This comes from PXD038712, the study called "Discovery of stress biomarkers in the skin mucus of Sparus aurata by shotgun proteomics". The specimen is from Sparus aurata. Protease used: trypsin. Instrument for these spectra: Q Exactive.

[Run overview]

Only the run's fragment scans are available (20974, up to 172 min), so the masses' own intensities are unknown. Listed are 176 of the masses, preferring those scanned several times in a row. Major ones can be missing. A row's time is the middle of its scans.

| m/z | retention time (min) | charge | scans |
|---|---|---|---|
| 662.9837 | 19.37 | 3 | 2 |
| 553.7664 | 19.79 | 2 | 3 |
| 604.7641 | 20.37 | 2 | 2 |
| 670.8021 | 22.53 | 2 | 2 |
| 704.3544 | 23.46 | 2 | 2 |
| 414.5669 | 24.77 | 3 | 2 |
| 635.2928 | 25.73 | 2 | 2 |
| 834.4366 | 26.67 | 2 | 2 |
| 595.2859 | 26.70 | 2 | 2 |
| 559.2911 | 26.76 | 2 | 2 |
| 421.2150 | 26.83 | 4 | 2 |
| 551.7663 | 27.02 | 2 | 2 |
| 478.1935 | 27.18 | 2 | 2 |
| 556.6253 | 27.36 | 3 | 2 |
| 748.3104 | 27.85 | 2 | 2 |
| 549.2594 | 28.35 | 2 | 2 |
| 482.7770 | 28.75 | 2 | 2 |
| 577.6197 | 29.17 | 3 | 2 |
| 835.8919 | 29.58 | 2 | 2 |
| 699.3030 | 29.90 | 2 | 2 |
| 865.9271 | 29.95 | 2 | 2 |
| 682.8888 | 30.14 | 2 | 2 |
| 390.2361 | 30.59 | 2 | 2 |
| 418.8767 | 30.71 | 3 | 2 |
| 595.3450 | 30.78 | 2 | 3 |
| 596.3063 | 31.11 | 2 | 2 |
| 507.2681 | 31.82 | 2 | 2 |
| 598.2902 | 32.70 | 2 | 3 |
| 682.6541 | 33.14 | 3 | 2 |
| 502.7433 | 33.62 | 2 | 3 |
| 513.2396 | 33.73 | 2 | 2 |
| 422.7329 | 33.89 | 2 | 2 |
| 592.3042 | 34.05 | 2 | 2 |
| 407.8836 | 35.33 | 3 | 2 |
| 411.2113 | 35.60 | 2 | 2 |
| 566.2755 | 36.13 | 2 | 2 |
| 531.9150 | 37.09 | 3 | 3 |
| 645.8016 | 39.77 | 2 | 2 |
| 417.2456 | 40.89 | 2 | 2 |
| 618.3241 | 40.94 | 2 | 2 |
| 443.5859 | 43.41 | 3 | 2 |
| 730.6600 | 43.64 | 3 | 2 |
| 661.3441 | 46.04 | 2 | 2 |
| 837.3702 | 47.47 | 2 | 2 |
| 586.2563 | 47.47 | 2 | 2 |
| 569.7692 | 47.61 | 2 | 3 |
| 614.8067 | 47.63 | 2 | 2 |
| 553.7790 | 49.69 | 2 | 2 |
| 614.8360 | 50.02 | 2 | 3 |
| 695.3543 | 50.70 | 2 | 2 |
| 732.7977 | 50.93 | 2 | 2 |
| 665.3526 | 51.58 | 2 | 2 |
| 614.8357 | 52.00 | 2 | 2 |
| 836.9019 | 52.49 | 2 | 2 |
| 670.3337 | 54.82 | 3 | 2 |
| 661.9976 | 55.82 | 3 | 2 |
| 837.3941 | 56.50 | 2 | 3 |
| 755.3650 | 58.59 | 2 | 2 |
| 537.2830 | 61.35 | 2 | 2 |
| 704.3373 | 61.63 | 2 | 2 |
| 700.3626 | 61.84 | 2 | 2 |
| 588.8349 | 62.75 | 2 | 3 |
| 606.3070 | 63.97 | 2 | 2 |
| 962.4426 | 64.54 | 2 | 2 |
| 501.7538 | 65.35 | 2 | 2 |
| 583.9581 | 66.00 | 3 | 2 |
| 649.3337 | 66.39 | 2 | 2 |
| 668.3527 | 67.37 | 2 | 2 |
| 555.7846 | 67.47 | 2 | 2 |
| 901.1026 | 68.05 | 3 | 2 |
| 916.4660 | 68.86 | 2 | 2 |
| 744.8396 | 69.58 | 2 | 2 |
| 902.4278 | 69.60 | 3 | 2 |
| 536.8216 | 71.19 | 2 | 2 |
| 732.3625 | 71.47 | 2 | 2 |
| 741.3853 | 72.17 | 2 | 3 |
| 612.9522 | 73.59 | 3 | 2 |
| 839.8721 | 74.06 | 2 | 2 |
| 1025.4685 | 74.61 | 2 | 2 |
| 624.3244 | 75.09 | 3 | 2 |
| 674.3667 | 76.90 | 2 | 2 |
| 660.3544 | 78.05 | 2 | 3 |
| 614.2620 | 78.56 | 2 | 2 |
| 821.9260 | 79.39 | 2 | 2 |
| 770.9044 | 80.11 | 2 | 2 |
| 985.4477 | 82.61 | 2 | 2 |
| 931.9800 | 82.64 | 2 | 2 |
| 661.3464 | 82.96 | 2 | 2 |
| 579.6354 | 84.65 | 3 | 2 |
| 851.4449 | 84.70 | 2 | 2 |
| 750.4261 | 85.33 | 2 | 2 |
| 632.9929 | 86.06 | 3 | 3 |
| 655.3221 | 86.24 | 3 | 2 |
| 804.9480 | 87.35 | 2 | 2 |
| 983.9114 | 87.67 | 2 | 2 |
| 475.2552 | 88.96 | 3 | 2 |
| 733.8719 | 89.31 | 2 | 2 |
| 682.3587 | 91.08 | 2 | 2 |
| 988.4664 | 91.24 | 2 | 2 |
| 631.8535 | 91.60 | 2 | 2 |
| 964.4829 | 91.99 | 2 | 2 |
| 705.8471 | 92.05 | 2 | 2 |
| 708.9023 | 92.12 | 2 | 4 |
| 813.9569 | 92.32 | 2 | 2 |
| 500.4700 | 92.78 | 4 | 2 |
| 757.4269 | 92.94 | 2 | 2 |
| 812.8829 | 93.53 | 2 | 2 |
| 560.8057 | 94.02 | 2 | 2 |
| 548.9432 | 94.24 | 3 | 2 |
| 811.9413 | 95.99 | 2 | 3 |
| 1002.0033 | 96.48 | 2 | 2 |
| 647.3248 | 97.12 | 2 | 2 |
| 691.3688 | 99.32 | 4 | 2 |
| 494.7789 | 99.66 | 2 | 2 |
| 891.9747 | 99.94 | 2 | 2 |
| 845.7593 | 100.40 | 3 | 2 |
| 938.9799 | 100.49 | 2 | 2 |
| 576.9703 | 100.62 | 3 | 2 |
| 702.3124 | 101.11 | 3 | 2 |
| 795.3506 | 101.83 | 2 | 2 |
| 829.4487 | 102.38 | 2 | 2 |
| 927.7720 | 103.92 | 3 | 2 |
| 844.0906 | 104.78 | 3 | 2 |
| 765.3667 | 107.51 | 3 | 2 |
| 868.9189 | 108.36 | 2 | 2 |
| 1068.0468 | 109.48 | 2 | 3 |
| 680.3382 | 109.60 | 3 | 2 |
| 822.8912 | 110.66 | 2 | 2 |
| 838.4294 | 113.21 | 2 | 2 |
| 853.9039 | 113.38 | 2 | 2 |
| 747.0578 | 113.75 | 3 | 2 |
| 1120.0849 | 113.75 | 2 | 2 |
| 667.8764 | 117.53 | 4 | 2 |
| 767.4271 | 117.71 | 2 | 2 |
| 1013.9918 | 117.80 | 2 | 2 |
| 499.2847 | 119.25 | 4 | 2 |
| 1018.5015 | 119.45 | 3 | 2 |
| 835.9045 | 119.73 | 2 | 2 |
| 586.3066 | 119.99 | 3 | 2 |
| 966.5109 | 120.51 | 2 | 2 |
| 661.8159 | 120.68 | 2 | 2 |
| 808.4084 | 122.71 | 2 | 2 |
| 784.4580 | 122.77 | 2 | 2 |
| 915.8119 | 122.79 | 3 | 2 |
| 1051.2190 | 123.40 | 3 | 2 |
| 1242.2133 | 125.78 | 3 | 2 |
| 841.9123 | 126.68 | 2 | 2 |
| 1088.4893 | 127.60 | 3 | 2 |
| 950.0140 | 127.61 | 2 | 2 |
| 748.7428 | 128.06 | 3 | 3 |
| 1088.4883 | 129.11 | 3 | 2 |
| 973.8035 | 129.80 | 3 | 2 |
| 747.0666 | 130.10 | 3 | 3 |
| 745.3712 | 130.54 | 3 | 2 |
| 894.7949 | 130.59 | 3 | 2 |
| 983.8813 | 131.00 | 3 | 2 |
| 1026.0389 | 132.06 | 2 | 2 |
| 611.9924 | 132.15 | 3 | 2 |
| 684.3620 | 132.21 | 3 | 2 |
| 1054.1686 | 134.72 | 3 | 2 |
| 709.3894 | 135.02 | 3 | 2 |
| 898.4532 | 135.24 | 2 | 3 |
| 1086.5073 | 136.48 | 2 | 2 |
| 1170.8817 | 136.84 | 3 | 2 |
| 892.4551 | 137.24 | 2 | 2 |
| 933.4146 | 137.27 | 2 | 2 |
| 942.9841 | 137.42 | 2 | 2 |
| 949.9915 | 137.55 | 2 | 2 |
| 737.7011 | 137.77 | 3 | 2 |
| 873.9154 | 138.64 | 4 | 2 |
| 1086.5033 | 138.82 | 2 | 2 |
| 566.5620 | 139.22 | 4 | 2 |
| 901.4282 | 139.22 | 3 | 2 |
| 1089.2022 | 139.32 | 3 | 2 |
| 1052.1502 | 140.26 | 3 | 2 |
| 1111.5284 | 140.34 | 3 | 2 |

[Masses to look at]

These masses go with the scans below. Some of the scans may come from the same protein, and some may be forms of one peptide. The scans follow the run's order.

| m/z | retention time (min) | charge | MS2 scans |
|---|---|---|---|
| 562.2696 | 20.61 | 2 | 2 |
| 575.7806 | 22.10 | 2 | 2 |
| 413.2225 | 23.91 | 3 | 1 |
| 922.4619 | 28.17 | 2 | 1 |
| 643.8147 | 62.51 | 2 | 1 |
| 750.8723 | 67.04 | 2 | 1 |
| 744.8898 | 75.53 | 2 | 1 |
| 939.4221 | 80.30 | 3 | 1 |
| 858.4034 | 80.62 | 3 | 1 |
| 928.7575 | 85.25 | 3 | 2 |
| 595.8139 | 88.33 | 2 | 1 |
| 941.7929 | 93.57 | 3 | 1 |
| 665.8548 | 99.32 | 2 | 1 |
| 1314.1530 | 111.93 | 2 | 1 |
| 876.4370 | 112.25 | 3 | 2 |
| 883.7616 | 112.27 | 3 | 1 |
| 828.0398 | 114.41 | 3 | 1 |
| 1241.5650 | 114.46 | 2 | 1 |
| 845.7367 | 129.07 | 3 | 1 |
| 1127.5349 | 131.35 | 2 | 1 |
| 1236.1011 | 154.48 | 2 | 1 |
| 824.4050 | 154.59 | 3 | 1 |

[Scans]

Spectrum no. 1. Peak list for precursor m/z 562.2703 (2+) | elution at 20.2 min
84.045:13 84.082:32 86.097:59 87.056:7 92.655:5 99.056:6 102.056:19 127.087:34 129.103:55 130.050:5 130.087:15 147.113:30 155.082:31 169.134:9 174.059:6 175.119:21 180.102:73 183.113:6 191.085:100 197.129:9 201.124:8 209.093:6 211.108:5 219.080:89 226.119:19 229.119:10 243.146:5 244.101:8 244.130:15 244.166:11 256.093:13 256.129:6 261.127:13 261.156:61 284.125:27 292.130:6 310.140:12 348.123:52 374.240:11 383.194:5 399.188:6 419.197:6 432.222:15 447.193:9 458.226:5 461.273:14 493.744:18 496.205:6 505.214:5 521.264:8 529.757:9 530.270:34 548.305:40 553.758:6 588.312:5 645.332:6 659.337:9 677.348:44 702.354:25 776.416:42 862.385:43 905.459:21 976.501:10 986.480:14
Peptide matches:
* M(ox)AEVESSINK, near certain
Source protein: Serpin peptidase inhibitor, clade A (alpha-1 antiproteinase, antitrypsin), member 1 (SERPINA4, A0A671VHN9)
Fragment assignments:
84.045 13 imm. E-H2O
84.082 32 imm. K-NH3
86.097 59 imm. L/I
87.056 7 imm. N
92.655 5 ?
99.056 6 ?
102.056 19 imm. E
127.087 34 ?
129.103 55 y1-H2O
130.050 5 ?
130.087 15 y1-NH3
147.113 30 y1
155.082 31 b2-CH4SO
169.134 9 ?
174.059 6 ?
175.119 21 ?
180.102 73 ?
183.113 6 int SI-H2O
191.085 100 a2
197.129 9 ?
201.124 8 int SI
209.093 6 ?
211.108 5 int EV-H2O
219.080 89 b2
226.119 19 ?
229.119 10 int EV
243.146 5 y2-H2O
244.101 8 ?
244.130 15 y2-NH3
244.166 11 ?
256.093 13 ?
256.129 6 ?
261.127 13 ?
261.156 61 y2
284.125 27 b3-CH4SO
292.130 6 ?
310.140 12 ?
348.123 52 b3
374.240 11 y3
383.194 5 b4-CH4SO
399.188 6 ?
419.197 6 a4
432.222 15 ?
447.193 9 b4
458.226 5 ?
461.273 14 y4
493.744 18 ?
496.205 6 ?
505.214 5 ?
521.264 8 ?
529.757 9 ?
530.270 34 parent-CH4SO²⁺
548.305 40 y5
553.758 6 parent-NH3²⁺
588.312 5 ?
645.332 6 ?
659.337 9 y6-H2O
677.348 44 y6
702.354 25 ?
776.416 42 y7
862.385 43 ?
905.459 21 y8
976.501 10 y9
986.480 14 ?
Likely also present: LM(ox)C(cam)GGGVAADR [z=2] - 175.119 is y1, 261.127 is b2, 432.222 is y4, 588.312 is y6, 645.332 is y7, 702.354 is y8, 862.385 is y9

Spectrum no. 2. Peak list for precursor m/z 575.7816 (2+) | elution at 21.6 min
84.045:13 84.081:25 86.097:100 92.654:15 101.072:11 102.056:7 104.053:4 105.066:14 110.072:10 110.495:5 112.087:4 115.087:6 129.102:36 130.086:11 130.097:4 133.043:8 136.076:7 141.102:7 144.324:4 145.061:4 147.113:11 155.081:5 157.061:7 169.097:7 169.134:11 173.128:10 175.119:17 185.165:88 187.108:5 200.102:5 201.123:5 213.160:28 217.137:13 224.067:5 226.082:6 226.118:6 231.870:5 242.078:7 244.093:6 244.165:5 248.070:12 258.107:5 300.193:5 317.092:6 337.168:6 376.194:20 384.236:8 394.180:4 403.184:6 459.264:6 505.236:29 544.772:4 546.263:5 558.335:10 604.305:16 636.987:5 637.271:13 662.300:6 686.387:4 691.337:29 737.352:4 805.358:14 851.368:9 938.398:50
Peptide matches:
* VISC(cam)SVEGSGR, near certain
Source protein: ATP-dependent (S)-NAD(P)H-hydrate dehydratase (NAXD, A0A671WA51)
Fragment assignments:
84.045 13 imm. E-H2O
84.081 25 ?
86.097 100 imm. L/I
92.654 15 ?
101.072 11 ?
102.056 7 imm. E
104.053 4 ?
105.066 14 ?
110.072 10 ?
110.495 5 ?
112.087 4 imm. R-NH3
115.087 6 ?
129.102 36 ?
130.086 11 ?
130.097 4 ?
133.043 8 imm. C(cam)
136.076 7 ?
141.102 7 ?
144.324 4 ?
145.061 4 int GS
147.113 11 ?
155.081 5 ?
157.061 7 ?
169.097 7 int SV-H2O
169.134 11 ?
173.128 10 int IS-CO
175.119 17 y1
185.165 88 a2
187.108 5 int SV
200.102 5 ?
201.123 5 int IS
213.160 28 b2
217.137 13 ?
224.067 5 ?
226.082 6 ?
226.118 6 ?
231.870 5 ?
242.078 7 ?
244.093 6 ?
244.165 5 ?
248.070 12 int SC(cam)
258.107 5 ?
300.193 5 b3
317.092 6 ?
337.168 6 y7-H2O²⁺
376.194 20 y4
384.236 8 ?
394.180 4 ?
403.184 6 ?
459.264 6 ?
505.236 29 y5
544.772 4 ?
546.263 5 ?
558.335 10 ?
604.305 16 y6
636.987 5 ?
637.271 13 ?
662.300 6 ?
686.387 4 ?
691.337 29 y7
737.352 4 ?
805.358 14 ?
851.368 9 y8
938.398 50 y9

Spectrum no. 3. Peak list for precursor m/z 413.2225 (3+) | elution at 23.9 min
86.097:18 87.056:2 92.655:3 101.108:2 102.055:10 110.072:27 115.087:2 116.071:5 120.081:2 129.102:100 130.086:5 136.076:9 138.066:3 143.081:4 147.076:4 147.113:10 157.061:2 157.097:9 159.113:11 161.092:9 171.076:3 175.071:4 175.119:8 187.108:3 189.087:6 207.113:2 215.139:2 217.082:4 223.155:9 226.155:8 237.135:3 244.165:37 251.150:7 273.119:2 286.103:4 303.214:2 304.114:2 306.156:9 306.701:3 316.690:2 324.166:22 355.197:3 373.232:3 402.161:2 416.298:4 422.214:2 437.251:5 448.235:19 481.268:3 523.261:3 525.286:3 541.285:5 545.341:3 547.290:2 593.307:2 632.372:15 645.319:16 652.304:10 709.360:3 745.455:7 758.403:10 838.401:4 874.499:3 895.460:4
Peptide matches:
* GVSVHISNAEPK, near certain
Source protein: TAR DNA-binding protein 43 (TARDBP, A0A671WC67)
Fragment assignments:
86.097 18 imm. L/I
87.056 2 imm. N
92.655 3 ?
101.108 2 imm. K
102.055 10 imm. E
110.072 27 imm. H
115.087 2 ?
116.071 5 ?
120.081 2 ?
129.102 100 a2
130.086 5 y1-NH3
136.076 9 ?
138.066 3 ?
143.081 4 ?
147.076 4 ?
147.113 10 y1
157.061 2 ?
157.097 9 b2
159.113 11 ?
161.092 9 ?
171.076 3 ?
175.071 4 ?
175.119 8 ?
187.108 3 y3²⁺
189.087 6 ?
207.113 2 ?
215.139 2 ?
217.082 4 ?
223.155 9 int HI-CO
226.155 8 y2-H2O
237.135 3 int VH
244.165 37 y2
251.150 7 int HI
273.119 2 int SNA
286.103 4 ?
303.214 2 ?
304.114 2 ?
306.156 9 int SVH-H2O
306.701 3 ?
316.690 2 ?
324.166 22 int SVH
355.197 3 y3-H2O
373.232 3 ?
402.161 2 int SNAE
416.298 4 ?
422.214 2 ?
437.251 5 int SVHI
448.235 19 y8²⁺
481.268 3 ?
523.261 3 ?
525.286 3 ?
541.285 5 y10²⁺
545.341 3 ?
547.290 2 ?
593.307 2 ?
632.372 15 ?
645.319 16 y6
652.304 10 ?
709.360 3 ?
745.455 7 ?
758.403 10 y7
838.401 4 ?
874.499 3 ?
895.460 4 y8

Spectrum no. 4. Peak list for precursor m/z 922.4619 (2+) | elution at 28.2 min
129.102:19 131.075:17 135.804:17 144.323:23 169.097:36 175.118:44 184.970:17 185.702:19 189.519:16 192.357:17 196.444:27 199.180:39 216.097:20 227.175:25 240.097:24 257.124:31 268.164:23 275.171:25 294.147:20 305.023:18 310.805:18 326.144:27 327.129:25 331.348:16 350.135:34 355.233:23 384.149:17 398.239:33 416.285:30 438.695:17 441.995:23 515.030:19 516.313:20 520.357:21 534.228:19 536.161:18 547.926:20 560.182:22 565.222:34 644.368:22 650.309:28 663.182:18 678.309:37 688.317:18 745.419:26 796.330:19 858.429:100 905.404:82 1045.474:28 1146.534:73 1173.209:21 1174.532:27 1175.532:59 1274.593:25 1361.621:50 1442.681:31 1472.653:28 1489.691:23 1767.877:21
Peptide matches:
* ILQQSQGNDDTQQLQK, near certain
Source protein: Nipped-B protein (NIPBL, A0A671VCF3)
Fragment assignments:
129.102 19 y1-H2O
131.075 17 ?
135.804 17 ?
144.323 23 ?
169.097 36 ?
175.118 44 ?
184.970 17 ?
185.702 19 ?
189.519 16 ?
192.357 17 ?
196.444 27 ?
199.180 39 a2
216.097 20 ?
227.175 25 b2
240.097 24 ?
257.124 31 ?
268.164 23 ?
275.171 25 y2
294.147 20 ?
305.023 18 ?
310.805 18 ?
326.144 27 ?
327.129 25 ?
331.348 16 ?
350.135 34 ?
355.233 23 b3
384.149 17 ?
398.239 33 ?
416.285 30 ?
438.695 17 ?
441.995 23 ?
515.030 19 ?
516.313 20 y4
520.357 21 ?
534.228 19 ?
536.161 18 ?
547.926 20 ?
560.182 22 ?
565.222 34 ?
644.368 22 y5
650.309 28 ?
663.182 18 ?
678.309 37 ?
688.317 18 ?
745.419 26 y6
796.330 19 ?
858.429 100 ?
905.404 82 ?
1045.474 28 ?
1146.534 73 y10
1173.209 21 ?
1174.532 27 ?
1175.532 59 ?
1274.593 25 y11
1361.621 50 y12
1442.681 31 ?
1472.653 28 y13-NH3
1489.691 23 y13
1767.877 21 ?

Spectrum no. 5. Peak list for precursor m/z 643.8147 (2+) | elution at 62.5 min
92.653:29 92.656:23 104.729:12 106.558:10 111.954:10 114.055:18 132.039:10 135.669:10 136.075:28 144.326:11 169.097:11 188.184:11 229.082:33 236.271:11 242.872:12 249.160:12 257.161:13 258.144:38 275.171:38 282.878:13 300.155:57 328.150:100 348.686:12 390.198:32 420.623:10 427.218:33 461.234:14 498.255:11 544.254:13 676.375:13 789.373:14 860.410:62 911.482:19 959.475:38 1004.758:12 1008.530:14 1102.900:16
Peptide matches:
* (ac)-ADVVAEQAADQK, near certain
Source protein: Methionine aminopeptidase 2 (METAP2, A0A671WX45)
Fragment assignments:
92.653 29 ?
92.656 23 ?
104.729 12 ?
106.558 10 ?
111.954 10 ?
114.055 18 b1
132.039 10 ?
135.669 10 ?
136.075 28 ?
144.326 11 ?
169.097 11 ?
188.184 11 ?
229.082 33 b2
236.271 11 ?
242.872 12 ?
249.160 12 ?
257.161 13 y2-H2O
258.144 38 y2-NH3
275.171 38 y2
282.878 13 ?
300.155 57 a3
328.150 100 b3
348.686 12 ?
390.198 32 y3
420.623 10 ?
427.218 33 b4
461.234 14 y4
498.255 11 b5
544.254 13 ?
676.375 13 ?
789.373 14 y7
860.410 62 y8
911.482 19 ?
959.475 38 y9
1004.758 12 ?
1008.530 14 ?
1102.900 16 ?

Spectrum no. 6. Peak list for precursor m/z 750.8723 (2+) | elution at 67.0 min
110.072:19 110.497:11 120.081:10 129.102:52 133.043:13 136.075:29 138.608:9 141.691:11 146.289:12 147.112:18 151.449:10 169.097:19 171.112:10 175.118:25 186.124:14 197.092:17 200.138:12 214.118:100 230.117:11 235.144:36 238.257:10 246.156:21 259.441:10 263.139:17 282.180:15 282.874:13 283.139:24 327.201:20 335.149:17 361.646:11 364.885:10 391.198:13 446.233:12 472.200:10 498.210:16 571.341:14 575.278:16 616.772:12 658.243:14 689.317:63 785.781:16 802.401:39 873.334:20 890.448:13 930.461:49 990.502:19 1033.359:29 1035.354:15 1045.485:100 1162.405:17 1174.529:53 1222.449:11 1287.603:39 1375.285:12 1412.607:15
Peptide matches:
* VNLEDQINEAEAR, very likely
Source protein: Intermediate filament protein ON3-like (LOC115585627, A0A671YCQ4)
Fragment assignments:
110.072 19 ?
110.497 11 ?
120.081 10 ?
129.102 52 ?
133.043 13 ?
136.075 29 ?
138.608 9 ?
141.691 11 ?
146.289 12 ?
147.112 18 ?
151.449 10 ?
169.097 19 ?
171.112 10 ?
175.118 25 y1
186.124 14 a2
197.092 17 b2-NH3
200.138 12 ?
214.118 100 b2
230.117 11 ?
235.144 36 ?
238.257 10 ?
246.156 21 y2
259.441 10 ?
263.139 17 ?
282.180 15 ?
282.874 13 ?
283.139 24 ?
327.201 20 b3
335.149 17 ?
361.646 11 ?
364.885 10 ?
391.198 13 ?
446.233 12 y4
472.200 10 int NLED
498.210 16 ?
571.341 14 ?
575.278 16 y5
616.772 12 ?
658.243 14 ?
689.317 63 y6
785.781 16 ?
802.401 39 y7
873.334 20 ?
890.448 13 ?
930.461 49 y8
990.502 19 ?
1033.359 29 ?
1035.354 15 ?
1045.485 100 y9
1162.405 17 ?
1174.529 53 y10
1222.449 11 ?
1287.603 39 y11
1375.285 12 ?
1412.607 15 ?
Likely also present: VYQPGQTLTVEC(cam)NTC(cam)YC(cam)R [z=3] - 263.139 is b2, 335.149 is y2, 391.198 is b3, 498.210 is y3, 658.243 is y4, 873.334 is y6, 1033.359 is y7, 1162.405 is y8

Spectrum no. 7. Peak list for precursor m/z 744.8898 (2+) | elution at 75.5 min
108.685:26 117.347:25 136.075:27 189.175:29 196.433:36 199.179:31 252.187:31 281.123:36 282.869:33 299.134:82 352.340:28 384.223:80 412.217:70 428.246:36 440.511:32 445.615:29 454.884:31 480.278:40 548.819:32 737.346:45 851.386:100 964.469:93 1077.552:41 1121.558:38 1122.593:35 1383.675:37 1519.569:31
Peptide matches:
* PSNLLINTTC(cam)DLK, very likely
Source protein: Mitogen-activated protein kinase (MAPK3, A0A671UCI2)
Fragment assignments:
108.685 26 ?
117.347 25 ?
136.075 27 ?
189.175 29 ?
196.433 36 ?
199.179 31 ?
252.187 31 ?
281.123 36 b3-H2O
282.869 33 ?
299.134 82 b3
352.340 28 ?
384.223 80 a4
412.217 70 b4
428.246 36 int SNLL
440.511 32 ?
445.615 29 ?
454.884 31 ?
480.278 40 ?
548.819 32 ?
737.346 45 y6
851.386 100 y7
964.469 93 y8
1077.552 41 y9
1121.558 38 ?
1122.593 35 ?
1383.675 37 ?
1519.569 31 ?

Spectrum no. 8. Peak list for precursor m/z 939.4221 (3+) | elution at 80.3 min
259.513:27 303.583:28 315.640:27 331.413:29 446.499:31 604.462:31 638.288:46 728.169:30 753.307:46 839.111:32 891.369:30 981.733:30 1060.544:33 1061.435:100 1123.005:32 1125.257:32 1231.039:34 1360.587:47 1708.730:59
Peptide matches:
* ASQSSLYSNGIAYNAIDGNHDSNFDR, toss-up
Source protein: a variant or close relative of F-lectin (A0A190KRF1), if the peptide is right
Fragment assignments:
259.513 27 ?
303.583 28 ?
315.640 27 ?
331.413 29 ?
446.499 31 ?
604.462 31 ?
638.288 46 y5
728.169 30 ?
753.307 46 y6
839.111 32 ?
891.369 30 ?
981.733 30 ?
1060.544 33 ?
1061.435 100 y9
1123.005 32 ?
1125.257 32 ?
1231.039 34 ?
1360.587 47 y12
1708.730 59 y15

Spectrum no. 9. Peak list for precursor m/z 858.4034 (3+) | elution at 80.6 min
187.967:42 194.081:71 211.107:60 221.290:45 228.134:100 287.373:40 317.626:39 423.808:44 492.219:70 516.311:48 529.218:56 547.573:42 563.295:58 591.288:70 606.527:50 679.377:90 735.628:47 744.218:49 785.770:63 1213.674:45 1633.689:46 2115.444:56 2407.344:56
Peptide matches:
* VQPQEHVIDQGDDGDNFYVIER, toss-up
Source protein: cAMP-dependent protein kinase type II-alpha regulatory subunit (PRKAR2A, A0A671YT49), if the peptide is right
Fragment assignments:
187.967 42 ?
194.081 71 ?
211.107 60 b2-NH3
221.290 45 ?
228.134 100 b2
287.373 40 ?
317.626 39 ?
423.808 44 ?
492.219 70 int PQEH
516.311 48 y4
529.218 56 ?
547.573 42 ?
563.295 58 ?
591.288 70 int PQEHV
606.527 50 ?
679.377 90 y5
735.628 47 ?
744.218 49 ?
785.770 63 ?
1213.674 45 ?
1633.689 46 b15
2115.444 56 ?
2407.344 56 ?

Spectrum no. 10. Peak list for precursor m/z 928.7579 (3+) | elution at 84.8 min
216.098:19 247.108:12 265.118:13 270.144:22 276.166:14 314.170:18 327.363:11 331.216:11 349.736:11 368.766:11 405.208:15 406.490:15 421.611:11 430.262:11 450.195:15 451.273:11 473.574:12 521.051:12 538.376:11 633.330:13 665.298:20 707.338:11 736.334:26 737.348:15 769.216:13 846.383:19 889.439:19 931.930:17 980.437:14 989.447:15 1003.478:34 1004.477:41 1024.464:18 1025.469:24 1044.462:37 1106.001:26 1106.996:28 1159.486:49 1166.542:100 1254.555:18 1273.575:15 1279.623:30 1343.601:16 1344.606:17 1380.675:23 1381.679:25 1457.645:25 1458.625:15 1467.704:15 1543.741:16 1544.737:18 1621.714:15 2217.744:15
Peptide matches:
* ASQSSLYAN(deam)GIAYNAIDGNHANNFDR, likely
* ASQSSLYANGIAYN(deam)AIDGNHANNFDR, long shot
Same sequence; the site is what is uncertain.
Source protein: F-lectin (A0A190KRF1)
Fragment assignments, assuming the first:
216.098 19 ?
247.108 12 ?
265.118 13 ?
270.144 22 ?
276.166 14 ?
314.170 18 ?
327.363 11 ?
331.216 11 ?
349.736 11 ?
368.766 11 ?
405.208 15 ?
406.490 15 ?
421.611 11 ?
430.262 11 ?
450.195 15 ?
451.273 11 ?
473.574 12 ?
521.051 12 ?
538.376 11 ?
633.330 13 ?
665.298 20 y5
707.338 11 ?
736.334 26 y6
737.348 15 b7
769.216 13 ?
846.383 19 y15²⁺
889.439 19 ?
931.930 17 ?
980.437 14 b10
989.447 15 ?
1003.478 34 ?
1004.477 41 ?
1024.464 18 y19²⁺
1025.469 24 ?
1044.462 37 y9
1106.001 26 y20²⁺
1106.996 28 ?
1159.486 49 y10
1166.542 100 ?
1254.555 18 y11-H2O
1273.575 15 ?
1279.623 30 ?
1343.601 16 y12
1344.606 17 y12+i
1380.675 23 ?
1381.679 25 ?
1457.645 25 y13
1458.625 15 ?
1467.704 15 ?
1543.741 16 ?
1544.737 18 ?
1621.714 15 ?
2217.744 15 ?

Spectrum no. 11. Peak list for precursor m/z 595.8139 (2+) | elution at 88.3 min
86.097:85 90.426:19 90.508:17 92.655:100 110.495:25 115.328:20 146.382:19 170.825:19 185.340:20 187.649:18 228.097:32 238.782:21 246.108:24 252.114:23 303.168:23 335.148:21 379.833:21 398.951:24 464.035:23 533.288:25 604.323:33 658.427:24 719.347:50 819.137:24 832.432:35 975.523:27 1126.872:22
Peptide matches:
* SGTLLDAVVC(cam)R, near certain
Source protein: EKC/KEOPS complex subunit TPRKB (tprkb, A0A671YSS6)
Fragment assignments:
86.097 85 imm. L/I
90.426 19 ?
90.508 17 ?
92.655 100 ?
110.495 25 ?
115.328 20 ?
146.382 19 ?
170.825 19 ?
185.340 20 ?
187.649 18 ?
228.097 32 b3-H2O
238.782 21 ?
246.108 24 b3
252.114 23 ?
303.168 23 ?
335.148 21 y2
379.833 21 ?
398.951 24 ?
464.035 23 ?
533.288 25 y4
604.323 33 y5
658.427 24 ?
719.347 50 y6
819.137 24 ?
832.432 35 y7
975.523 27 ?
1126.872 22 ?

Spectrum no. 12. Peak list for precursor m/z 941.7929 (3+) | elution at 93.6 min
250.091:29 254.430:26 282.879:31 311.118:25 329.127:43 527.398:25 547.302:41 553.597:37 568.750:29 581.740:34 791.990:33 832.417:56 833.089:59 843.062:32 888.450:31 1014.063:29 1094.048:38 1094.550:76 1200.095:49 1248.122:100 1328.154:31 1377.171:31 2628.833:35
Peptide matches:
* APC(cam)PPNPINRPTYQGSNPISDVWSR, toss-up
Source protein: Hydroxyacid-oxoacid transhydrogenase, mitochondrial (ADHFE1, A0A671TVC4), if the peptide is right
Fragment assignments:
250.091 29 ?
254.430 26 ?
282.879 31 ?
311.118 25 b3-H2O
329.127 43 b3
527.398 25 ?
547.302 41 y4
553.597 37 ?
568.750 29 ?
581.740 34 ?
791.990 33 ?
832.417 56 b15²⁺
833.089 59 ?
843.062 32 ?
888.450 31 ?
1014.063 29 ?
1094.048 38 y19²⁺
1094.550 76 y19²⁺+i
1200.095 49 ?
1248.122 100 y22²⁺
1328.154 31 y23²⁺
1377.171 31 ?
2628.833 35 ?

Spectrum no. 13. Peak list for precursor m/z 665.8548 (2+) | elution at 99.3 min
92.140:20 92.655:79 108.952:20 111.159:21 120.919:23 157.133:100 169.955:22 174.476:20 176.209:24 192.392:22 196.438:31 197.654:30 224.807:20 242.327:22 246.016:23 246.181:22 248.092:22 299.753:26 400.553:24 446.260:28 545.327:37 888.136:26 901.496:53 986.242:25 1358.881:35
Peptide matches:
* ALNMDQIVAEVK, very likely
Source protein: Intermediate filament protein ON3-like (LOC115585627, A0A671YCQ4)
Fragment assignments:
92.140 20 ?
92.655 79 ?
108.952 20 ?
111.159 21 ?
120.919 23 ?
157.133 100 a2
169.955 22 ?
174.476 20 ?
176.209 24 ?
192.392 22 ?
196.438 31 ?
197.654 30 ?
224.807 20 ?
242.327 22 ?
246.016 23 ?
246.181 22 y2
248.092 22 ?
299.753 26 ?
400.553 24 ?
446.260 28 y4
545.327 37 y5
888.136 26 ?
901.496 53 y8
986.242 25 ?
1358.881 35 ?

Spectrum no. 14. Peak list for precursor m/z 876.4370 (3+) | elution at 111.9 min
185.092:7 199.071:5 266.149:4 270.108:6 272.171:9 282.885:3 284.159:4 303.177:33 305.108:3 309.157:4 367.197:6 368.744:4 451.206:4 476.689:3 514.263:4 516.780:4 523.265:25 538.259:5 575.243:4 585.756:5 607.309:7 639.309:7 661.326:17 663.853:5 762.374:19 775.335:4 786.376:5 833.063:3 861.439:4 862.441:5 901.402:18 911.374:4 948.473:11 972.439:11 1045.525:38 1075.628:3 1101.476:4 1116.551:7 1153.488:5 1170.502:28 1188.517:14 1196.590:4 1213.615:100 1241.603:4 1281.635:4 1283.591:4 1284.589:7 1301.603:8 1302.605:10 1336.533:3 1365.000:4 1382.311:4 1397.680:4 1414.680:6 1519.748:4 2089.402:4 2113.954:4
Peptide matches:
* TPQPSQFDAESILPAPSVTGSVDGAR, near certain
Source protein: Caveolae associated protein 2a (CAVIN2, A0A671W2Q9)
Fragment assignments:
185.092 7 int PS
199.071 5 ?
266.149 4 int PAP
270.108 6 ?
272.171 9 ?
282.885 3 ?
284.159 4 int PSV
303.177 33 y3
305.108 3 ?
309.157 4 b3-H2O
367.197 6 ?
368.744 4 ?
451.206 4 ?
476.689 3 ?
514.263 4 y11-H2O²⁺
516.780 4 ?
523.265 25 y11²⁺
538.259 5 int PQPSQ
575.243 4 int PSQFD
585.756 5 ?
607.309 7 y13²⁺
639.309 7 b6
661.326 17 y7
663.853 5 y14²⁺
762.374 19 y8
775.335 4 ?
786.376 5 b7
833.063 3 ?
861.439 4 y9
862.441 5 ?
901.402 18 b8
911.374 4 ?
948.473 11 y10
972.439 11 b9
1045.525 38 y11
1075.628 3 ?
1101.476 4 b10
1116.551 7 ?
1153.488 5 ?
1170.502 28 b11-H2O
1188.517 14 b11
1196.590 4 y13-NH3
1213.615 100 y13
1241.603 4 ?
1281.635 4 ?
1283.591 4 b12-H2O
1284.589 7 ?
1301.603 8 b12
1302.605 10 b12+i
1336.533 3 ?
1365.000 4 ?
1382.311 4 ?
1397.680 4 ?
1414.680 6 b13
1519.748 4 ?
2089.402 4 ?
2113.954 4 ?

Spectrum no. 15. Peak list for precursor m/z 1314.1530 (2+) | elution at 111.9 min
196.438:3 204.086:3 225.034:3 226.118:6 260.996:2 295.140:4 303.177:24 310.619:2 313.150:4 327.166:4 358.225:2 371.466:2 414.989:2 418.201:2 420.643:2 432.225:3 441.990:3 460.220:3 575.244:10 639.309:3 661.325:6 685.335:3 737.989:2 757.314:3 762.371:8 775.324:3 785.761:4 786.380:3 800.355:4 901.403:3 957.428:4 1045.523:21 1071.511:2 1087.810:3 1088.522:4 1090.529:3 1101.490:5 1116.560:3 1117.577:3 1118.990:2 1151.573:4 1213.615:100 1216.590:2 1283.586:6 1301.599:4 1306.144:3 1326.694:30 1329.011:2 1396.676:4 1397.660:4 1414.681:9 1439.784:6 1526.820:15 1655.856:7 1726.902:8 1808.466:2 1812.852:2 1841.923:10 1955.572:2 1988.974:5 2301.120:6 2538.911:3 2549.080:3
Same neutral mass as scan 14, at another charge and at about the same time. Recurring here: that scan's b10, b12, b13, y3, y7, y8, y11 and y13.
Peptide matches:
* TPQPSQFDAESILPAPSVTGSVDGAR, near certain
Source protein: Caveolae associated protein 2a (CAVIN2, A0A671W2Q9)
Fragment assignments:
196.438 3 ?
204.086 3 ?
225.034 3 ?
226.118 6 int PQ
260.996 2 ?
295.140 4 int QPS-H2O
303.177 24 y3
310.619 2 ?
313.150 4 int QPS
327.166 4 b3
358.225 2 ?
371.466 2 ?
414.989 2 ?
418.201 2 y4
420.643 2 ?
432.225 3 ?
441.990 3 ?
460.220 3 int PSQF
575.244 10 int PSQFD
639.309 3 b6
661.325 6 y7
685.335 3 ?
737.989 2 ?
757.314 3 ?
762.371 8 y8
775.324 3 ?
785.761 4 ?
786.380 3 b7
800.355 4 ?
901.403 3 b8
957.428 4 ?
1045.523 21 y11
1071.511 2 ?
1087.810 3 ?
1088.522 4 ?
1090.529 3 ?
1101.490 5 b10
1116.560 3 y12
1117.577 3 ?
1118.990 2 ?
1151.573 4 ?
1213.615 100 y13
1216.590 2 ?
1283.586 6 b12-H2O
1301.599 4 b12
1306.144 3 ?
1326.694 30 y14
1329.011 2 ?
1396.676 4 b13-H2O
1397.660 4 b13-NH3
1414.681 9 b13
1439.784 6 y15
1526.820 15 y16
1655.856 7 y17
1726.902 8 y18
1808.466 2 ?
1812.852 2 ?
1841.923 10 y19
1955.572 2 ?
1988.974 5 y20
2301.120 6 y23
2538.911 3 ?
2549.080 3 ?

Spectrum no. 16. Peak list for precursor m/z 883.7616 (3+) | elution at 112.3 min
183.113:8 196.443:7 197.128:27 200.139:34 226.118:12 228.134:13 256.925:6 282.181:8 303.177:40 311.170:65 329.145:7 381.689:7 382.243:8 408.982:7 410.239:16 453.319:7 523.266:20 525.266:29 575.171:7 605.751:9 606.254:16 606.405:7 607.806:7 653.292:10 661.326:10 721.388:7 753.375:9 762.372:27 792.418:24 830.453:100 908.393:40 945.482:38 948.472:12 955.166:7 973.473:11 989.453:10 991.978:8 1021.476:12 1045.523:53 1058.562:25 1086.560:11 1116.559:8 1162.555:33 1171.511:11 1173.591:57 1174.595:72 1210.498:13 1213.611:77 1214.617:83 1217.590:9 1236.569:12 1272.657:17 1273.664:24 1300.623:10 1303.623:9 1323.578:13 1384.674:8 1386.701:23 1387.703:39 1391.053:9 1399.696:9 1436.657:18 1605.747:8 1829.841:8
Peptide matches:
* TPQPSQFDAESILPAPSVTGSVDGAR plus a sodium ion in place of a proton (+21.982 Da), site not determined, toss-up
Source protein: Caveolae associated protein 2a (CAVIN2, A0A671W2Q9), if the peptide is right
Fragment assignments:
183.113 8 ?
196.443 7 ?
197.128 27 ?
200.139 34 ?
226.118 12 ?
228.134 13 ?
256.925 6 ?
282.181 8 int LPA
303.177 40 y3
311.170 65 ?
329.145 7 ?
381.689 7 y8²⁺
382.243 8 ?
408.982 7 ?
410.239 16 ?
453.319 7 ?
523.266 20 y11²⁺
525.266 29 ?
575.171 7 ?
605.751 9 ?
606.254 16 ?
606.405 7 ?
607.806 7 ?
653.292 10 ?
661.326 10 y7
721.388 7 ?
753.375 9 ?
762.372 27 y8
792.418 24 ?
830.453 100 ?
908.393 40 ?
945.482 38 ?
948.472 12 y10
955.166 7 ?
973.473 11 ?
989.453 10 ?
991.978 8 ?
1021.476 12 ?
1045.523 53 y11
1058.562 25 ?
1086.560 11 ?
1116.559 8 y12
1162.555 33 ?
1171.511 11 ?
1173.591 57 ?
1174.595 72 ?
1210.498 13 b11
1213.611 77 y13
1214.617 83 y13+i
1217.590 9 ?
1236.569 12 ?
1272.657 17 ?
1273.664 24 ?
1300.623 10 ?
1303.623 9 ?
1323.578 13 b12
1384.674 8 ?
1386.701 23 ?
1387.703 39 ?
1391.053 9 ?
1399.696 9 ?
1436.657 18 b13
1605.747 8 ?
1829.841 8 ?

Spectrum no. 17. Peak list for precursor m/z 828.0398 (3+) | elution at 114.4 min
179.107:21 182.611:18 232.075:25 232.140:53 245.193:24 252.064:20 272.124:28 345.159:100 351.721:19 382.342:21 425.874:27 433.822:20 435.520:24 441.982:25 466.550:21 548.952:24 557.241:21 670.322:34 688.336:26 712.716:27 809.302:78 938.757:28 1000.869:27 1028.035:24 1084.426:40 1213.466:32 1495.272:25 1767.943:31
Peptide matches:
* C(cam)ALITEIPAGATAEFQC(cam)NGMDGR, very likely
Source protein: F-lectin (A0A190KRF1)
Fragment assignments:
179.107 21 ?
182.611 18 ?
232.075 25 b2
232.140 53 y2
245.193 24 ?
252.064 20 ?
272.124 28 ?
345.159 100 b3
351.721 19 ?
382.342 21 ?
425.874 27 ?
433.822 20 ?
435.520 24 ?
441.982 25 ?
466.550 21 ?
548.952 24 ?
557.241 21 ?
670.322 34 b6-H2O
688.336 26 b6
712.716 27 ?
809.302 78 y7
938.757 28 ?
1000.869 27 ?
1028.035 24 ?
1084.426 40 y9
1213.466 32 y10
1495.272 25 ?
1767.943 31 ?

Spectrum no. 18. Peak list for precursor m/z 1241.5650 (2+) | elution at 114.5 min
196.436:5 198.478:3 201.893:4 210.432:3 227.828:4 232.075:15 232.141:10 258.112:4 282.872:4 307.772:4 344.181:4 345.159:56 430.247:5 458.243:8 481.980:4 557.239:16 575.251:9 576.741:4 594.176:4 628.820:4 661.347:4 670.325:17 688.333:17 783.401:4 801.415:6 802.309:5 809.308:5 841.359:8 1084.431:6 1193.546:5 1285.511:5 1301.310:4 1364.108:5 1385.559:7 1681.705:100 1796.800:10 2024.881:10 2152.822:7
Same neutral mass as scan 17, in a different charge state and at about the same time. The peaks in common include scan 17's b2, b3, b6, y2, y7 and y9.
Peptide matches:
* C(cam)ALITEIPAGATAEFQC(cam)NGMDGR, very likely
Source protein: F-lectin (A0A190KRF1)
Fragment assignments:
196.436 5 ?
198.478 3 ?
201.893 4 ?
210.432 3 ?
227.828 4 ?
232.075 15 b2
232.141 10 y2
258.112 4 ?
282.872 4 ?
307.772 4 ?
344.181 4 int ITE
345.159 56 b3
430.247 5 a4
458.243 8 b4
481.980 4 ?
557.239 16 ?
575.251 9 ?
576.741 4 ?
594.176 4 ?
628.820 4 ?
661.347 4 ?
670.325 17 b6-H2O
688.333 17 b6
783.401 4 b7-H2O
801.415 6 b7
802.309 5 ?
809.308 5 y7
841.359 8 y16²⁺
1084.431 6 y9
1193.546 5 ?
1285.511 5 ?
1301.310 4 ?
1364.108 5 ?
1385.559 7 y12
1681.705 100 y16
1796.800 10 ?
2024.881 10 y19
2152.822 7 ?

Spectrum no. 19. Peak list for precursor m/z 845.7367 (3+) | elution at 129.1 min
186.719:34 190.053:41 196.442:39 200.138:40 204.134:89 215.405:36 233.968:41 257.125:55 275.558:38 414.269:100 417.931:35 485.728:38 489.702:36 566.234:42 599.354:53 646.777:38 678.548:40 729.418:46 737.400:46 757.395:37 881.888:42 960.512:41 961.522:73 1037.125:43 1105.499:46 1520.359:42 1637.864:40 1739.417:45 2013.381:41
Peptide matches:
* AANLYSC(cam)HPDADFLDFVNAPIGK, toss-up
Source protein: Hydroxyacid-oxoacid transhydrogenase, mitochondrial (ADHFE1, A0A671TVC4), if the peptide is right
Fragment assignments:
186.719 34 ?
190.053 41 ?
196.442 39 ?
200.138 40 ?
204.134 89 y2
215.405 36 ?
233.968 41 ?
257.125 55 b3
275.558 38 ?
414.269 100 y4
417.931 35 ?
485.728 38 ?
489.702 36 ?
566.234 42 ?
599.354 53 y6
646.777 38 ?
678.548 40 ?
729.418 46 ?
737.400 46 ?
757.395 37 ?
881.888 42 ?
960.512 41 y9
961.522 73 ?
1037.125 43 ?
1105.499 46 ?
1520.359 42 ?
1637.864 40 ?
1739.417 45 ?
2013.381 41 ?

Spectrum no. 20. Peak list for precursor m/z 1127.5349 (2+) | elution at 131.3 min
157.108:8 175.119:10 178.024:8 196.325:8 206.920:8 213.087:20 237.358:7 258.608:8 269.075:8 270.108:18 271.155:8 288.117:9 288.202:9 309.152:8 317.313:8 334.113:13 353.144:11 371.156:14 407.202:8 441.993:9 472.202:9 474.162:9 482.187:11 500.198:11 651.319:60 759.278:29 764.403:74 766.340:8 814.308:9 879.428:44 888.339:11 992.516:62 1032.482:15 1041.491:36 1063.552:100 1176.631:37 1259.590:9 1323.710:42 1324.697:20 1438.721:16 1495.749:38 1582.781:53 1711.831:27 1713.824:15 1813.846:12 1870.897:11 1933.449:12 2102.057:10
Peptide matches:
* ATPDGTESGDFLALDLGGTNFR, near certain
Source protein: Phosphotransferase (LOC115594786, A0A671VBF2)
Fragment assignments:
157.108 8 y1-H2O
175.119 10 y1
178.024 8 ?
196.325 8 ?
206.920 8 ?
213.087 20 int PD
237.358 7 ?
258.608 8 ?
269.075 8 ?
270.108 18 int PDG
271.155 8 ?
288.117 9 int GTE
288.202 9 ?
309.152 8 ?
317.313 8 ?
334.113 13 ?
353.144 11 ?
371.156 14 int TPDG
407.202 8 ?
441.993 9 ?
472.202 9 ?
474.162 9 ?
482.187 11 ?
500.198 11 int PDGTE
651.319 60 y6
759.278 29 ?
764.403 74 y7
766.340 8 ?
814.308 9 ?
879.428 44 y8
888.339 11 ?
992.516 62 y9
1032.482 15 y20-H2O²⁺
1041.491 36 y20²⁺
1063.552 100 y10
1176.631 37 y11
1259.590 9 ?
1323.710 42 y12
1324.697 20 ?
1438.721 16 y13
1495.749 38 y14
1582.781 53 y15
1711.831 27 y16
1713.824 15 ?
1813.846 12 ?
1870.897 11 ?
1933.449 12 ?
2102.057 10 ?

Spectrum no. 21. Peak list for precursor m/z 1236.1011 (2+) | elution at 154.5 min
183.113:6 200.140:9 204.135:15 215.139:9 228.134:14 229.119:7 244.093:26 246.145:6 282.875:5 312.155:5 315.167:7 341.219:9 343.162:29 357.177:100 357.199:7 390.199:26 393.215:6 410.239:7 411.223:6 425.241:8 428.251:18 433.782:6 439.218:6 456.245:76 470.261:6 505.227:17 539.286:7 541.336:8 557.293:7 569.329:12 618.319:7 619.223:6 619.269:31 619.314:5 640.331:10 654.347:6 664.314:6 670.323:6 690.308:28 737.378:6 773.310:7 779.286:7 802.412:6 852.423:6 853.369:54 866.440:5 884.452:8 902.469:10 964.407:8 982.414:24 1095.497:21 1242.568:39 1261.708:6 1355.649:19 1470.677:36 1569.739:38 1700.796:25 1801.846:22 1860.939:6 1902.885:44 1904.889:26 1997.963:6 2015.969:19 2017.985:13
Peptide matches:
* LDQVITTMVDIFLEYANDGEGK, near certain
Source protein: Protein S100-A5-like (s100w, A0A671WB74)
Fragment assignments:
183.113 6 ?
200.140 9 int QV-CO
204.135 15 y2
215.139 9 int IT
228.134 14 int QV
229.119 7 b2
244.093 26 int DQ
246.145 6 ?
282.875 5 ?
312.155 5 ?
315.167 7 y3-H2O
341.219 9 int QVI
343.162 29 int DQV
357.177 100 b3
357.199 7 ?
390.199 26 y4
393.215 6 ?
410.239 7 ?
411.223 6 ?
425.241 8 ?
428.251 18 a4
433.782 6 ?
439.218 6 b4-NH3
456.245 76 b4
470.261 6 ?
505.227 17 y5
539.286 7 ?
541.336 8 a5
557.293 7 ?
569.329 12 b5
618.319 7 ?
619.223 6 ?
619.269 31 y6
619.314 5 ?
640.331 10 ?
654.347 6 ?
664.314 6 ?
670.323 6 ?
690.308 28 y7
737.378 6 ?
773.310 7 ?
779.286 7 ?
802.412 6 ?
852.423 6 ?
853.369 54 y8
866.440 5 ?
884.452 8 b8-H2O
902.469 10 b8
964.407 8 y9-H2O
982.414 24 y9
1095.497 21 y10
1242.568 39 y11
1261.708 6 ?
1355.649 19 y12
1470.677 36 y13
1569.739 38 y14
1700.796 25 y15
1801.846 22 y16
1860.939 6 ?
1902.885 44 y17
1904.889 26 ?
1997.963 6 y18-H2O
2015.969 19 y18
2017.985 13 ?

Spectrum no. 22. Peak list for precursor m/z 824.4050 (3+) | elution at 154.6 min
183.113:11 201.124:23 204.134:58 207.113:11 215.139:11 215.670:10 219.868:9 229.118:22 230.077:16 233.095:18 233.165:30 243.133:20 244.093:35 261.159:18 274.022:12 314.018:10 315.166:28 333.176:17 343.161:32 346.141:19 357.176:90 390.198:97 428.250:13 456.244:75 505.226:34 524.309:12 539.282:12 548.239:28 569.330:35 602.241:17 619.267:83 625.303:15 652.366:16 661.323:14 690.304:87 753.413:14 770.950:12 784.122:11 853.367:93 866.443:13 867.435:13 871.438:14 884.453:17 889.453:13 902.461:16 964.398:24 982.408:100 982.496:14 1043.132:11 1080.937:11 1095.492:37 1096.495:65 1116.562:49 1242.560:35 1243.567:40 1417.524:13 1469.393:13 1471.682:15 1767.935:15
The same neutral mass as scan 21, in a different charge state and at about the same time. Shared peaks include that scan's y4, y5, y6, y7, y8, y9, y10 and y11.
Peptide matches:
* LDQVITTMVDIFLEYANDGEGK, near certain
Source protein: Protein S100-A5-like (s100w, A0A671WB74)
Fragment assignments:
183.113 11 ?
201.124 23 a2
204.134 58 y2
207.113 11 ?
215.139 11 int IT
215.670 10 ?
219.868 9 ?
229.118 22 b2
230.077 16 int ND
233.095 18 int TM
233.165 30 int IF-CO
243.133 20 int LE
244.093 35 int DQ
261.159 18 int IF
274.022 12 ?
314.018 10 ?
315.166 28 y3-H2O
333.176 17 y3
343.161 32 int DQV
346.141 19 int MVD
357.176 90 b3
390.198 97 y4
428.250 13 a4
456.244 75 b4
505.226 34 y5
524.309 12 ?
539.282 12 ?
548.239 28 ?
569.330 35 b5
602.241 17 y6-NH3
619.267 83 y6
625.303 15 ?
652.366 16 b6-H2O
661.323 14 ?
690.304 87 y7
753.413 14 b7-H2O
770.950 12 ?
784.122 11 ?
853.367 93 y8
866.443 13 ?
867.435 13 ?
871.438 14 ?
884.453 17 b8-H2O
889.453 13 ?
902.461 16 b8
964.398 24 y9-H2O
982.408 100 y9
982.496 14 ?
1043.132 11 ?
1080.937 11 ?
1095.492 37 y10
1096.495 65 ?
1116.562 49 b10
1242.560 35 y11
1243.567 40 y11+i
1417.524 13 ?
1469.393 13 ?
1471.682 15 ?
1767.935 15 ?

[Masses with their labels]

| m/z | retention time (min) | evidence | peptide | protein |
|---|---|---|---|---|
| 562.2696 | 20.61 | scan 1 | M(ox)AEVESSINK | SERPINA4 |
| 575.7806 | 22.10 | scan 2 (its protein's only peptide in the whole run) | VISC(cam)SVEGSGR | NAXD (rests on one peptide) |
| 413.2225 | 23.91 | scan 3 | GVSVHISNAEPK | TARDBP |
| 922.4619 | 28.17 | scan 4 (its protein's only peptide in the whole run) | ILQQSQGNDDTQQLQK | NIPBL (rests on one peptide) |
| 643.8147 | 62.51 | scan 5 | (ac)-ADVVAEQAADQK | METAP2 |
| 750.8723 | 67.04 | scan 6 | VNLEDQINEAEAR | Intermediate filament protein ON3-like (A0A671YCQ4) |
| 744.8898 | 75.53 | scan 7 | PSNLLINTTC(cam)DLK | MAPK3 |
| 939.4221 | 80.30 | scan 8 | ASQSSLYSNGIAYNAIDGNHDSNFDR (uncertain) | a variant or close relative of F-lectin (A0A190KRF1), if the peptide is right |
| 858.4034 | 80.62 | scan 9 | VQPQEHVIDQGDDGDNFYVIER (uncertain) | PRKAR2A, if the peptide is right |
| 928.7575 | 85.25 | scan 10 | ASQSSLYAN(deam)GIAYNAIDGNHANNFDR (site uncertain) | F-lectin (A0A190KRF1) |
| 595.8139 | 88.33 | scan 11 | SGTLLDAVVC(cam)R | tprkb |
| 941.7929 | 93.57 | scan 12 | APC(cam)PPNPINRPTYQGSNPISDVWSR (uncertain) | ADHFE1, if the peptide is right |
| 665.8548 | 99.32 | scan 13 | ALNMDQIVAEVK | Intermediate filament protein ON3-like (A0A671YCQ4) |
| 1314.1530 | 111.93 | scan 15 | TPQPSQFDAESILPAPSVTGSVDGAR | CAVIN2 |
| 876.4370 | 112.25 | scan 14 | TPQPSQFDAESILPAPSVTGSVDGAR | CAVIN2 |
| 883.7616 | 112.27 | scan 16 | TPQPSQFDAESILPAPSVTGSVDGAR + a sodium ion in place of a proton (+21.982 Da) (site open) (only a guess) | CAVIN2, if the peptide is right |
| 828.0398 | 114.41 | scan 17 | C(cam)ALITEIPAGATAEFQC(cam)NGMDGR | F-lectin (A0A190KRF1) |
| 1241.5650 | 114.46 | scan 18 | C(cam)ALITEIPAGATAEFQC(cam)NGMDGR | F-lectin (A0A190KRF1) |
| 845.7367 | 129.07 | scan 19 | AANLYSC(cam)HPDADFLDFVNAPIGK (uncertain) | ADHFE1, if the peptide is right |
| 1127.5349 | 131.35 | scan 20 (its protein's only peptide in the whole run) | ATPDGTESGDFLALDLGGTNFR | Phosphotransferase (A0A671VBF2) (rests on one peptide) |
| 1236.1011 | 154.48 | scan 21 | LDQVITTMVDIFLEYANDGEGK | s100w |
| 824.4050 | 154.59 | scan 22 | LDQVITTMVDIFLEYANDGEGK | s100w |

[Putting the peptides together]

- Scans 6 and 13: 2 peptides of Intermediate filament protein ON3-like (LOC115585627, A0A671YCQ4). These scans cover residues 233-244 and 309-321 of its 424 residues.
- Scans 10, 17 and 18: 2 peptides of F-lectin (A0A190KRF1). These scans cover residues 179-204 and 264-286 of its 312 residues. Scan 8 may belong here too.